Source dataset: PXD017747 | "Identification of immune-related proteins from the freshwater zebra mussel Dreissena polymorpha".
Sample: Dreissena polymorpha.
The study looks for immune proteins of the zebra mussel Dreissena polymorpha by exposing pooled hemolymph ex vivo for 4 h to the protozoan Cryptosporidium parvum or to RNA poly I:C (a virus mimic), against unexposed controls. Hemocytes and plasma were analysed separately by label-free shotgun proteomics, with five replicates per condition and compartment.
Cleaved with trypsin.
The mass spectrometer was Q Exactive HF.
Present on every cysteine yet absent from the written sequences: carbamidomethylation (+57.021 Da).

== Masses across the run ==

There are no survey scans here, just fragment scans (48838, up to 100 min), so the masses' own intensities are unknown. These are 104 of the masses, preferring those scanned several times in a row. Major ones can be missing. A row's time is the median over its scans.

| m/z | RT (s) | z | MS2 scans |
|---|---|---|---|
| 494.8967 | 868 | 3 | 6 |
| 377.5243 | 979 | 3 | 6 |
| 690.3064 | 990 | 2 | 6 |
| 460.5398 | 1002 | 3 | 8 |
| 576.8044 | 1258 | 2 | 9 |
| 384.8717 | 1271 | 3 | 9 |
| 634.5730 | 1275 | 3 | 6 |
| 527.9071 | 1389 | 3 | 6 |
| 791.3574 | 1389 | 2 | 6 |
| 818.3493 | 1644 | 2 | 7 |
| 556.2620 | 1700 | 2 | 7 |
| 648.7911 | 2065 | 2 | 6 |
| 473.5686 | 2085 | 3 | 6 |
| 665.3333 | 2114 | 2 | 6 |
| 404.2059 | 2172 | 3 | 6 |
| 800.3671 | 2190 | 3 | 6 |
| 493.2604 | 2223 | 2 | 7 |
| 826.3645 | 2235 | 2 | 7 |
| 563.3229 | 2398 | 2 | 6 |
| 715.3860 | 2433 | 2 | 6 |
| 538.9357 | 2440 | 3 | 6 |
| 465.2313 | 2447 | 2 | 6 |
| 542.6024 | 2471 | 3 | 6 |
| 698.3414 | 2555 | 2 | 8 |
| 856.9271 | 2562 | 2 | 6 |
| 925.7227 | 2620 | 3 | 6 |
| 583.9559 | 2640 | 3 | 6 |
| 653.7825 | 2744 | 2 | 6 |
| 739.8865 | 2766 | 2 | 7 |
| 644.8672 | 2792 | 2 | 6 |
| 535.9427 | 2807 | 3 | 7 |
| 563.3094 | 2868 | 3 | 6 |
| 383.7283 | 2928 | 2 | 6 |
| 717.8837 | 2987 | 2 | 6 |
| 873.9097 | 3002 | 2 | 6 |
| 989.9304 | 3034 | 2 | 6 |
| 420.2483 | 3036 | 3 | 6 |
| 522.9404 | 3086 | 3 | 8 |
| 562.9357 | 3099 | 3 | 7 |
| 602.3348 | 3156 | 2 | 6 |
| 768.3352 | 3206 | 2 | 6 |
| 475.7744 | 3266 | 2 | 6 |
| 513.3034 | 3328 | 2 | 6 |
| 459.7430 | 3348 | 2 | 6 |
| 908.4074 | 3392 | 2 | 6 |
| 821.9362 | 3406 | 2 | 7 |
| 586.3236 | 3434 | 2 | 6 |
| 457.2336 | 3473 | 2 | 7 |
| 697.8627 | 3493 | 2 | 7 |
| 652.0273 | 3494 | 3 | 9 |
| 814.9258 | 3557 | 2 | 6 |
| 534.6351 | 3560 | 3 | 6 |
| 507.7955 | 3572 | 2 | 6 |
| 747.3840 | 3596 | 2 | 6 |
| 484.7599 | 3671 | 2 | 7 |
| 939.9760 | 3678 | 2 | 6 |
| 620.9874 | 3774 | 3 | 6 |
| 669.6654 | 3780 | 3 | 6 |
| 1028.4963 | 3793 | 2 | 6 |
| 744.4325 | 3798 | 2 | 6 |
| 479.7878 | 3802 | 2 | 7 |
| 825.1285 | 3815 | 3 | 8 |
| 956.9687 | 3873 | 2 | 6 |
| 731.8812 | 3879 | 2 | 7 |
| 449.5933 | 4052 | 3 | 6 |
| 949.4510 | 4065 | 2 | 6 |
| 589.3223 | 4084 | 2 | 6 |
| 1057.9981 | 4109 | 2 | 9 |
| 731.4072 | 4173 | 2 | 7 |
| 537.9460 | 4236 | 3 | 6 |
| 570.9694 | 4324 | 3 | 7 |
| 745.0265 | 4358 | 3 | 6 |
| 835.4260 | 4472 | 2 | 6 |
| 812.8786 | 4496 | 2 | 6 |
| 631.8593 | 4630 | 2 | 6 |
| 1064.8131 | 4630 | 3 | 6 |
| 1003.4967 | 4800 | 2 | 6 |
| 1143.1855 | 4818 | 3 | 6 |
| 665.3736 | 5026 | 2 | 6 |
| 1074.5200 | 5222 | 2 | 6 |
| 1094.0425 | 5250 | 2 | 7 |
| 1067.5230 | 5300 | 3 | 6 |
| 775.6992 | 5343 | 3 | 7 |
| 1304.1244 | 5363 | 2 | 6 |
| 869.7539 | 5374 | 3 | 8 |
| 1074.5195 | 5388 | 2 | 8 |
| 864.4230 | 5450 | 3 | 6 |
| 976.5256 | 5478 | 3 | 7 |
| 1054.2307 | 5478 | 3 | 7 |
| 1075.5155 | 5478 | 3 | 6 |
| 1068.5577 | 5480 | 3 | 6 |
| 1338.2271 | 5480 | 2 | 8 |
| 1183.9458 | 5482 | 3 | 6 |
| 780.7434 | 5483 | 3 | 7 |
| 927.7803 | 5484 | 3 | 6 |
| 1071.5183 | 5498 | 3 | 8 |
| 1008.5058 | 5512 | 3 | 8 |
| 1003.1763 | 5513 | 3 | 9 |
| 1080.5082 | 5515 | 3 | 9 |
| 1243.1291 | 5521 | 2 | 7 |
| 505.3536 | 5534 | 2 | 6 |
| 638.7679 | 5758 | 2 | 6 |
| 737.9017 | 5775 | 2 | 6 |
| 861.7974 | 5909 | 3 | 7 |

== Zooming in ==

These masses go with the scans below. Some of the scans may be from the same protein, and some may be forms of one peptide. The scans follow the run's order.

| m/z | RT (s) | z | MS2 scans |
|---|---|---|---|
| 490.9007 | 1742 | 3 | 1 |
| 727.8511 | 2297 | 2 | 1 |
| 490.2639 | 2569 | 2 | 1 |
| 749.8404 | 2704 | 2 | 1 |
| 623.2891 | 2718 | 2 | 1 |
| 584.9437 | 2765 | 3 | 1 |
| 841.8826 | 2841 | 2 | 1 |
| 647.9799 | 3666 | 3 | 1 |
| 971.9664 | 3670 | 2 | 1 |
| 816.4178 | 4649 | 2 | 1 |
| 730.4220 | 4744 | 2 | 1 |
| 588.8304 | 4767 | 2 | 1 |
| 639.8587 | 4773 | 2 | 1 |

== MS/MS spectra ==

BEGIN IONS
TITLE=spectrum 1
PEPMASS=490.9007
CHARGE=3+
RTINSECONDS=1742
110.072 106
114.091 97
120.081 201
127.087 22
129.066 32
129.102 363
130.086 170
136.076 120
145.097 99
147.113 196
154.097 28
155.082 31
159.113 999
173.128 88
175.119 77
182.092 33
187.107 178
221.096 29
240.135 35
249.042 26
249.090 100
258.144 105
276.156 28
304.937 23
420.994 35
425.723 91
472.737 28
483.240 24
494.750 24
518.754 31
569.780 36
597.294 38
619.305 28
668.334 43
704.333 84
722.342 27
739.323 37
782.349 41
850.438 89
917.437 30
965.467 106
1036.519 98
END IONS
Peak identities: y1 +K at 147.113, y2 +E at 276.156, y7 at 850.438, y7^2 at 425.723, y8 +D at 965.467, y8^2 at 483.240, y9 +A at 1036.519, y9^2 at 518.754, b2 +SV at 187.107, y1-H2O at 129.102, y1-NH3 at 130.086, y2-H2O at 258.144, a2 at 159.113, M[Oxidation]T-CO internal at 221.096, M[Oxidation]T internal at 249.090, Imm-F at 120.081
Ranked matches: {"SVM[Oxidation]TADGDRFVEK": "99%"}
Protein: Uncharacterized protein (DPMN_151279, A0A9D4FF02)

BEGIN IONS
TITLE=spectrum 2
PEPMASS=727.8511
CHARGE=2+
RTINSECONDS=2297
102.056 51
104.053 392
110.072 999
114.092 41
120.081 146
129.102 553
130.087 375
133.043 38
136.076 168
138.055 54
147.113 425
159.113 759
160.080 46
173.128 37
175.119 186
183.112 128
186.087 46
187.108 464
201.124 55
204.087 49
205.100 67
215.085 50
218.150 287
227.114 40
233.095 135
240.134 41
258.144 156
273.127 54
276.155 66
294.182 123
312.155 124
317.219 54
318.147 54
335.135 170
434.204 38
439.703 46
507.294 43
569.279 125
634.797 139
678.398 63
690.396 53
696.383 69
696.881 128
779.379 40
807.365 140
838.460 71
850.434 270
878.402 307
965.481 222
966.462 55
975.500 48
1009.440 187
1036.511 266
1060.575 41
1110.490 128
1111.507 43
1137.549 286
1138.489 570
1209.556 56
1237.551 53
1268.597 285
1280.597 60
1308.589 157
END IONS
Relative to scan 1, the neutral mass is about 15.99 Da lighter. Recurring here: scan 1's b2, y1, y2, y7, y8 and y9.
Peak identities: y1 +K at 147.113, y2 +E at 276.155, y5 +RFV at 678.398, y7 +GD at 850.434, y8 +D at 965.481, y9 +A at 1036.511, y10 +T at 1137.549, y10^2 at 569.279, y11 +M at 1268.597, y11^2 at 634.797, b2 +SV at 187.108, b3 +M at 318.147, b12 at 1308.589, y1-H2O at 129.102, y1-NH3 at 130.087, y2-H2O at 258.144, a2 at 159.113, a12 at 1280.597, MT-CO internal at 205.100, MT-H2O internal at 215.085, MT internal at 233.095, Imm-E at 102.056, Imm-M at 104.053, Imm-F at 120.081
Ranked matches: {"SVMTADGDRFVEK": "99%"}
Protein: Uncharacterized protein (DPMN_151279, A0A9D4FF02)

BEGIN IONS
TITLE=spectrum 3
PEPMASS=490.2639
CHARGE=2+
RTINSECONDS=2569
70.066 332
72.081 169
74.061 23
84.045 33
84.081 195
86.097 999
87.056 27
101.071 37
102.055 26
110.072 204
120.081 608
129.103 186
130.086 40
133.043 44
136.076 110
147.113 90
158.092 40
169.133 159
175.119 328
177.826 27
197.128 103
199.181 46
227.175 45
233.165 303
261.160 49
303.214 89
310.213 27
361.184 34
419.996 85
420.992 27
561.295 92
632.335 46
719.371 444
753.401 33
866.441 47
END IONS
Peak identities: y1 +R at 175.119, y3 +AD at 361.184, y5 +TV at 561.295, y6 +A at 632.335, y7 +S at 719.371, y8 +F at 866.441, b2 +LF at 261.160, y1-NH3 at 158.092, a2 at 233.165, Imm-V at 72.081, Imm-T at 74.061, Imm-L/I at 86.097, Imm-F at 120.081
Ranked matches: {"LFSATVADR": "99%"}
Protein: Sema domain-containing protein (DPMN_116487, A0A9D4KPX3)

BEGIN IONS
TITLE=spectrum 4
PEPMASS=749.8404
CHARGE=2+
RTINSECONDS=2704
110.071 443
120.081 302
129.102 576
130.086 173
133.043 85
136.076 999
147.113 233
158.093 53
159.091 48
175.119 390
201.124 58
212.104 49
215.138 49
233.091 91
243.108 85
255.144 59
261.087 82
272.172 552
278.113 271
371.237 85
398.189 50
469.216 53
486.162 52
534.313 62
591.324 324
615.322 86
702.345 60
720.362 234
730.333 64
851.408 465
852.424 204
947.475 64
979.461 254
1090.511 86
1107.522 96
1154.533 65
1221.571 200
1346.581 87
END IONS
Peak identities: y1 +R at 175.119, y2 +P at 272.172, y3 +V at 371.237, y4 +Y at 534.313, y5 +G at 591.324, y6 +E at 720.362, y7 +M at 851.408, y8 +Q at 979.461, y9 +Q at 1107.522, y10 +N at 1221.571, b2 +YN at 278.113, y1-NH3 at 158.093, y2-NH3 at 255.144, y6-H2O at 702.345, y9-NH3 at 1090.511, b2-NH3 at 261.087, NQ internal at 243.108, Imm-Y at 136.076
Ranked matches: {"YNNQQMEGYVPR": "99%"}
Protein: Tyrosine-protein kinase (DPMN_083913, A0A9D3Y9P6)

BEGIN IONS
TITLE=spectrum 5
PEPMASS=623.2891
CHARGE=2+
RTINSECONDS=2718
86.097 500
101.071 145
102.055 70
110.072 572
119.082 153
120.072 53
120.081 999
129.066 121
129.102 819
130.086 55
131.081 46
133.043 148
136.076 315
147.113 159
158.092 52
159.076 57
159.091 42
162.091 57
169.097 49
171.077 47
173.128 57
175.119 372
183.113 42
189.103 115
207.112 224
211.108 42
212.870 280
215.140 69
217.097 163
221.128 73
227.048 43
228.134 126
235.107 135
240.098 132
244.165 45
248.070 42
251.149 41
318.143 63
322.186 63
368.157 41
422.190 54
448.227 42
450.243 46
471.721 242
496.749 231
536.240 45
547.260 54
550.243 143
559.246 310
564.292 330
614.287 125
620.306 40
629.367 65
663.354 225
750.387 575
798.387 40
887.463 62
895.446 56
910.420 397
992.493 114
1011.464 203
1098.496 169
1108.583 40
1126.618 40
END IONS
Peak identities: y1 +R at 175.119, y2 +F at 322.186, y3 +Q at 450.243, y4 +N at 564.292, y5 +V at 663.354, y6 +S at 750.387, y7 +C at 910.420, y8 +T at 1011.464, y9 +S at 1098.496, b2 +FS at 235.107, y1-NH3 at 158.092, y4-NH3 at 547.260, b2-H2O at 217.097, b3-H2O at 318.143, a2 at 207.112, parent-H2O^2 at 614.287, CS internal at 248.070, Imm-Q at 101.071, Imm-F at 120.081, Imm-C(cam) at 133.043
Ranked matches: {"FSTCSVNQFR": "99%"}
Protein: Peptidase M12B domain-containing protein (DPMN_161699, A0A9D4IRC1)

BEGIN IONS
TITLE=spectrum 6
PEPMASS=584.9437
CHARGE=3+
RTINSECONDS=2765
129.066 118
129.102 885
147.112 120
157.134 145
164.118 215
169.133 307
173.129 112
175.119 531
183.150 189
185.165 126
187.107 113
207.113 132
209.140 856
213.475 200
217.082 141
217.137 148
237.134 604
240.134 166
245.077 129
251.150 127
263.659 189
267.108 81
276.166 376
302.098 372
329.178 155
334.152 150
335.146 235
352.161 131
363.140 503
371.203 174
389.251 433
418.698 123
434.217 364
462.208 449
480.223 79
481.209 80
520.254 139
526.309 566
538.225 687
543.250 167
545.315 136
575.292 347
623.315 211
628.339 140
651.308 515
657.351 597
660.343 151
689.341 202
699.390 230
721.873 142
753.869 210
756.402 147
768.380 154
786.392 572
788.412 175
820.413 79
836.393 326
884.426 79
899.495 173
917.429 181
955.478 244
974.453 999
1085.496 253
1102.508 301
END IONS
Peak identities: y1 +R at 175.119, y2 +T at 276.166, y3 +I at 389.251, y4 +H at 526.309, y4^2 at 263.659, y5 +M at 657.351, y5^2 at 329.178, y6 +E at 786.392, y7 +M at 917.429, y8 +G at 974.453, y9 +Q at 1102.508, b2 +HV at 237.134, b3 +D at 352.161, b4 +E at 481.209, b5 +G at 538.225, b6 +L at 651.308, b8 +QG at 836.393, b8^2 at 418.698, y6-H2O at 768.380, y9-NH3 at 1085.496, y9-NH3^2 at 543.250, b3-H2O at 334.152, a2 at 209.140, a6 at 623.315, DE-CO internal at 217.082, DE internal at 245.077, HI internal at 251.150, DEG internal at 302.098
Ranked matches: {"HVDEGLQGMEMHITR": "99%"}
Protein: Uncharacterized protein (DPMN_151279, A0A9D4FF02)

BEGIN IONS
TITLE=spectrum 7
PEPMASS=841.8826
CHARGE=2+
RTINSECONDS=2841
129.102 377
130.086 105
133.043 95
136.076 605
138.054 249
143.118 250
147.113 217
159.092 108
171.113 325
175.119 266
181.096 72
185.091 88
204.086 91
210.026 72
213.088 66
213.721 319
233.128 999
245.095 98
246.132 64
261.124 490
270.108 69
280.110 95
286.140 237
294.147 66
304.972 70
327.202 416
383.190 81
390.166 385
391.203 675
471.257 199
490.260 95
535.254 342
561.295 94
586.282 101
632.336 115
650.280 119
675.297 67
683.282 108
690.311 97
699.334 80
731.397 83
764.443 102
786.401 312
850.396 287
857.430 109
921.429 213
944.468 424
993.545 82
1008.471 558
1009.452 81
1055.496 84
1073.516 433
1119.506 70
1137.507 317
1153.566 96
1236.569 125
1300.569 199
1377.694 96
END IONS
Peak identities: y1 +K at 147.113, y2 +M[Oxidation] at 294.147, y3 +P at 391.203, y5 +GS at 535.254, y6 +D at 650.280, y8 +SI at 850.396, y9 +A at 921.429, y10 +S at 1008.471, y11 +E at 1137.507, y12 +Y at 1300.569, b2 +LG at 171.113, b3 +D at 286.140, b4 +P at 383.190, b6 +YE at 675.297, y1-H2O at 129.102, y1-NH3 at 130.086, y3-CH4SO at 327.202, y5-CH4SO at 471.257, y6-CH4SO at 586.282, y8-CH4SO at 786.401, y9-CH4SO at 857.430, y10-CH4SO at 944.468, y11-CH4SO at 1073.516, y11-H2O at 1119.506, y12-CH4SO at 1236.569, y13-H2O^2 at 690.311, a2 at 143.118, GDP internal at 270.108, PYE internal at 390.166, Imm-Y at 136.076
Ranked matches: {"LGDPYESASIDGSPM[Oxidation]K": "99%"}
Protein: Uncharacterized protein (DPMN_151279, A0A9D4FF02)

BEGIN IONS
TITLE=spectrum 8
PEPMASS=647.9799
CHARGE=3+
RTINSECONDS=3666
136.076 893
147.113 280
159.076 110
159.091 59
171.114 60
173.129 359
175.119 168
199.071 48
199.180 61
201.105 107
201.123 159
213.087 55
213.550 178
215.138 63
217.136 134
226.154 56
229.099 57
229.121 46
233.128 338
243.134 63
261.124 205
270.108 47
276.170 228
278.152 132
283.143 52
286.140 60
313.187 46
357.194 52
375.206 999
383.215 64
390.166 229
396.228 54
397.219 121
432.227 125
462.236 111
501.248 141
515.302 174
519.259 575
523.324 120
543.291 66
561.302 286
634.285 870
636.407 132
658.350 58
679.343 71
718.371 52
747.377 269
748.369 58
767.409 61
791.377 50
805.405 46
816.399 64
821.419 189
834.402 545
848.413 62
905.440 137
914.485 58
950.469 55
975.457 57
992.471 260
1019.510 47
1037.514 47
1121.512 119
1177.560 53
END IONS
Peak identities: y1 +K at 147.113, y2 +M at 278.152, y3 +P at 375.206, y4 +S at 462.236, y5 +G at 519.259, y6 +D at 634.285, y7 +I at 747.377, y8 +S at 834.402, y9 +A at 905.440, y10 +S at 992.471, y11 +E at 1121.512, b2 +FK at 276.170, b5 +LGD at 561.302, b6 +P at 658.350, b7 +Y at 821.419, b8 +E at 950.469, y2-NH3 at 261.124, y3-H2O at 357.194, y5-H2O at 501.248, y8-H2O at 816.399, b5-H2O at 543.291, b11-H2O at 1177.560, SA internal at 159.076, LG internal at 171.114, SI-CO internal at 173.129, PM-CO internal at 201.105, SI internal at 201.123, DP internal at 213.087, PM internal at 229.099, GDP internal at 270.108, LGD internal at 286.140, PYE internal at 390.166, Imm-Y at 136.076
Ranked matches: {"FKLGDPYESASIDGSPMK": "99%"}
Protein: Uncharacterized protein (DPMN_151279, A0A9D4FF02)

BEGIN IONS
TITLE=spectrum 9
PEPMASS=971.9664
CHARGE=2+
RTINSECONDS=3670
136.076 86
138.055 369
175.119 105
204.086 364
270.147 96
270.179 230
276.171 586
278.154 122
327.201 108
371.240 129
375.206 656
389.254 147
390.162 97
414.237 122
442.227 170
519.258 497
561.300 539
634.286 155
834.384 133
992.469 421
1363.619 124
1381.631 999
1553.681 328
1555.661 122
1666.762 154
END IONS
Peak identities: y2 +MK at 278.154, y3 +P at 375.206, y5 +GS at 519.258, y6 +D at 634.286, y10 at 992.469, y13 +PYE at 1381.631, y15 +GD at 1553.681, y16 +L at 1666.762, b2 +FK at 276.171, b3 +L at 389.254, b5 +GD at 561.300, y13-H2O at 1363.619, b3-H2O at 371.240, KLGD internal at 414.237, Imm-Y at 136.076
Ranked matches: {"FKLGDPYESASIDGSPMK as its M+1 isotope": "90%"}
Protein: Uncharacterized protein (DPMN_151279, A0A9D4FF02)

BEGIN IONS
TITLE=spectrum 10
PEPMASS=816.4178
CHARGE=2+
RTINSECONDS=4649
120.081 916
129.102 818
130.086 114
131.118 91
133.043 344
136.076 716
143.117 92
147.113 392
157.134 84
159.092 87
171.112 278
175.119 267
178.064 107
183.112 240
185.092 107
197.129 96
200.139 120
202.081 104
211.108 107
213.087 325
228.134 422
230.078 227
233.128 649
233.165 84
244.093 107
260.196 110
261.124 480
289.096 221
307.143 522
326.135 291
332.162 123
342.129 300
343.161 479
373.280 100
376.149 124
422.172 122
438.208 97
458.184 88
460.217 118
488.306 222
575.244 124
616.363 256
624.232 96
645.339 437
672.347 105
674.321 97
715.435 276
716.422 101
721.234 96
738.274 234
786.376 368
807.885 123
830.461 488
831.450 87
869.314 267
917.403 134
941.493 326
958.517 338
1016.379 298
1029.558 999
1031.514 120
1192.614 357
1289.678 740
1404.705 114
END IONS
Peak identities: y1 +K at 147.113, y2 +L at 260.196, y3 +L at 373.280, y4 +D at 488.306, y5 +Q at 616.363, y6 +V at 715.435, y7 +D at 830.461, y8 +Q at 958.517, y9 +A at 1029.558, y10 +Y at 1192.614, y11 +P at 1289.678, y11^2 at 645.339, y12 +D at 1404.705, b2 +IN at 228.134, b3 +D at 343.161, b6 +PYA at 674.321, b8 +QD at 917.403, y1-H2O at 129.102, y1-NH3 at 130.086, y8-NH3 at 941.493, b2-NH3 at 211.108, b3-NH3 at 326.135, a2 at 200.139, DP-CO internal at 185.092, ND-CO internal at 202.081, DP internal at 213.087, ND internal at 230.078, PY-CO internal at 233.128, QD internal at 244.093, PY internal at 261.124, PYA internal at 332.162, DPY internal at 376.149, PYAQ internal at 460.217, PYAQD internal at 575.244, Imm-Y at 136.076
Ranked matches: {"INDPYAQDVQDLLK": "99%"}
Protein: Laminin subunit beta-1 (DPMN_004230, A0A9D4RVI1)
Another precursor seems to contribute: VKNSNPEDFLCQFMNSDDCK (3+), giving y2 at 307.143, y3 at 422.172, y5 at 624.232, y6 at 738.274, y7 at 869.314, y8 at 1016.379

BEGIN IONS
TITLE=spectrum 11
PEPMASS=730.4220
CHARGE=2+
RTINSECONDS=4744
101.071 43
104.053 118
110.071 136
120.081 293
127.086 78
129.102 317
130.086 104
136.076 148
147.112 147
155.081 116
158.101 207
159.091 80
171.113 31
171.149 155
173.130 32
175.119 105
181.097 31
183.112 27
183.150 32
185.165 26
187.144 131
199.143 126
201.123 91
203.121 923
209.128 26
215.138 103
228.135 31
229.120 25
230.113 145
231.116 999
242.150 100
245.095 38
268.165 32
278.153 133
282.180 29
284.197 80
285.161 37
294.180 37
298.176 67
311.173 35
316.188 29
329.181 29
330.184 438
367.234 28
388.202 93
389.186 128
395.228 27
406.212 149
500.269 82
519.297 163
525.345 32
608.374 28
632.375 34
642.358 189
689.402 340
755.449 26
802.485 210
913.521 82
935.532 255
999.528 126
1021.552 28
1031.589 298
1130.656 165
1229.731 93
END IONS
Peak identities: y1 +K at 147.112, y2 +M at 278.153, y3 +Q at 406.212, y4 +L at 519.297, y5 +L at 632.375, y6 +G at 689.402, y7 +I at 802.485, y9 +TQ at 1031.589, y10 +V at 1130.656, y11 +V at 1229.731, b2 +MV at 231.116, b3 +V at 330.184, y1-H2O at 129.102, y1-NH3 at 130.086, y3-H2O at 388.202, y3-NH3 at 389.186, y8-NH3 at 913.521, a2 at 203.121, IG internal at 171.113, VV-CO internal at 171.149, VT-CO internal at 173.130, VT-H2O internal at 183.112, VV internal at 199.143, VT internal at 201.123, TQ internal at 230.113, QI internal at 242.150, IGL internal at 284.197, VTQ-H2O internal at 311.173, VTQ internal at 329.181, Imm-Q at 101.071, Imm-M at 104.053
Ranked matches: {"MVVVTQIGLLQMK": "99%"}
Protein: Uncharacterized protein (DPMN_151279, A0A9D4FF02)

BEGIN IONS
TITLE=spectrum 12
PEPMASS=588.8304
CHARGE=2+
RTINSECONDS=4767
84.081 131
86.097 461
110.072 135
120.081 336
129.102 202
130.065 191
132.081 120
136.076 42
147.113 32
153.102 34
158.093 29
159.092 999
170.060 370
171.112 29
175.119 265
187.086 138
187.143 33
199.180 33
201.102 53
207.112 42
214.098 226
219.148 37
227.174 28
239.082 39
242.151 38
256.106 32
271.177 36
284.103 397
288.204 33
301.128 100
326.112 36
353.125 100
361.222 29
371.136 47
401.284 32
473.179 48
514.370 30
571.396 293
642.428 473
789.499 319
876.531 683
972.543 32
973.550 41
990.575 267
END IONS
Peak identities: y1 +R at 175.119, y2 +I at 288.204, y3 +L at 401.284, y4 +L at 514.370, y5 +G at 571.396, y6 +A at 642.428, y7 +F at 789.499, y8 +S at 876.531, y9 +N at 990.575, b2 +WN at 301.128, y1-NH3 at 158.093, y2-NH3 at 271.177, y9-H2O at 972.543, y9-NH3 at 973.550, b2-NH3 at 284.103, b3-NH3 at 371.136, GL internal at 171.112, LL-CO internal at 199.180, LL internal at 227.174, AGL internal at 242.151, Imm-L/I at 86.097, Imm-F at 120.081, Imm-W at 159.092
Ranked matches: {"WNSFAGLLIR": "99%"}
Protein: C1q domain-containing protein (DPMN_144285, A0A9D4GEL6)

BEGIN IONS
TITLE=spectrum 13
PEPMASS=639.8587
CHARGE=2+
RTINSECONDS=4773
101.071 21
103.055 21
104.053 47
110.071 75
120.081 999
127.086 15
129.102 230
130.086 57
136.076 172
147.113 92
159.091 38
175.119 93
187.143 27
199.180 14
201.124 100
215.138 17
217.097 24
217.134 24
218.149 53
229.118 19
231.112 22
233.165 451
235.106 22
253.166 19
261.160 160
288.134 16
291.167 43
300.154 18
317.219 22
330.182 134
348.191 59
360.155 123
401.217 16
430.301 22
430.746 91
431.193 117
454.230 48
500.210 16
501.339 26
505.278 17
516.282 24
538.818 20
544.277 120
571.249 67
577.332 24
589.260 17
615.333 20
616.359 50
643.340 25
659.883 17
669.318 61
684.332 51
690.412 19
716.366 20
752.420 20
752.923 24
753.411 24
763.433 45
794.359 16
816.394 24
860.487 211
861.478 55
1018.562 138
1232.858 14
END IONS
Peak identities: y1 +K at 147.113, y2 +A at 218.149, y3 +V at 317.219, y4 +L at 430.301, y5 +A at 501.339, y7 +FD at 763.433, y8 +P at 860.487, y8^2 at 430.746, y10 +SA at 1018.562, b2 +LF at 261.160, b3 +S at 348.191, b5 +AP at 516.282, y1-H2O at 129.102, y1-NH3 at 130.086, y2-NH3 at 201.124, b3-H2O at 330.182, b4-H2O at 401.217, a2 at 233.165, FS-H2O internal at 217.097, FS internal at 235.106, DAL internal at 300.154, PFD internal at 360.155, APFD internal at 431.193, PFDAL internal at 544.277, PFDALV internal at 643.340, Imm-F at 120.081
Ranked matches: {"LFSAPFDALVAK": "99%"}
Protein: Transportin-3 (DPMN_045302, A0A9D4D7K0)

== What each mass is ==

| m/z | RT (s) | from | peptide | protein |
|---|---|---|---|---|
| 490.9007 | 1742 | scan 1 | SVM[Oxidation]TADGDRFVEK | Uncharacterized protein (A0A9D4FF02) |
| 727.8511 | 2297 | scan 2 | SVMTADGDRFVEK | Uncharacterized protein (A0A9D4FF02) |
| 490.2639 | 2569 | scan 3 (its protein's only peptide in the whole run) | LFSATVADR | Sema domain-containing protein (A0A9D4KPX3) (rests on one peptide) |
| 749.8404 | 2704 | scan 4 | YNNQQMEGYVPR | Tyrosine-protein kinase (A0A9D3Y9P6) |
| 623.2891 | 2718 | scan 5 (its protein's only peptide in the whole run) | FSTCSVNQFR | Peptidase M12B domain-containing protein (A0A9D4IRC1) (rests on one peptide) |
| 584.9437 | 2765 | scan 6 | HVDEGLQGMEMHITR | Uncharacterized protein (A0A9D4FF02) |
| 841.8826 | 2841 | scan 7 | LGDPYESASIDGSPM[Oxidation]K | Uncharacterized protein (A0A9D4FF02) |
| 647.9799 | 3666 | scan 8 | FKLGDPYESASIDGSPMK | Uncharacterized protein (A0A9D4FF02) |
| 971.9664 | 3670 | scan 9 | FKLGDPYESASIDGSPMK as its M+1 isotope | Uncharacterized protein (A0A9D4FF02) |
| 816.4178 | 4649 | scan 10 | INDPYAQDVQDLLK | Laminin subunit beta-1 (A0A9D4RVI1) |
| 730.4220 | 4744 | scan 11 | MVVVTQIGLLQMK | Uncharacterized protein (A0A9D4FF02) |
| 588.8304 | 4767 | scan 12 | WNSFAGLLIR | C1q domain-containing protein (A0A9D4GEL6) |
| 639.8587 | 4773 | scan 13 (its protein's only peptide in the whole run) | LFSAPFDALVAK | Transportin-3 (A0A9D4D7K0) (rests on one peptide) |

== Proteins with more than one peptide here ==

- Scans 1, 2, 6, 7, 8, 9 and 11: 5 peptides of Uncharacterized protein (DPMN_151279, A0A9D4FF02). These scans cover residues 69-114 and 121-133 of its 139 residues.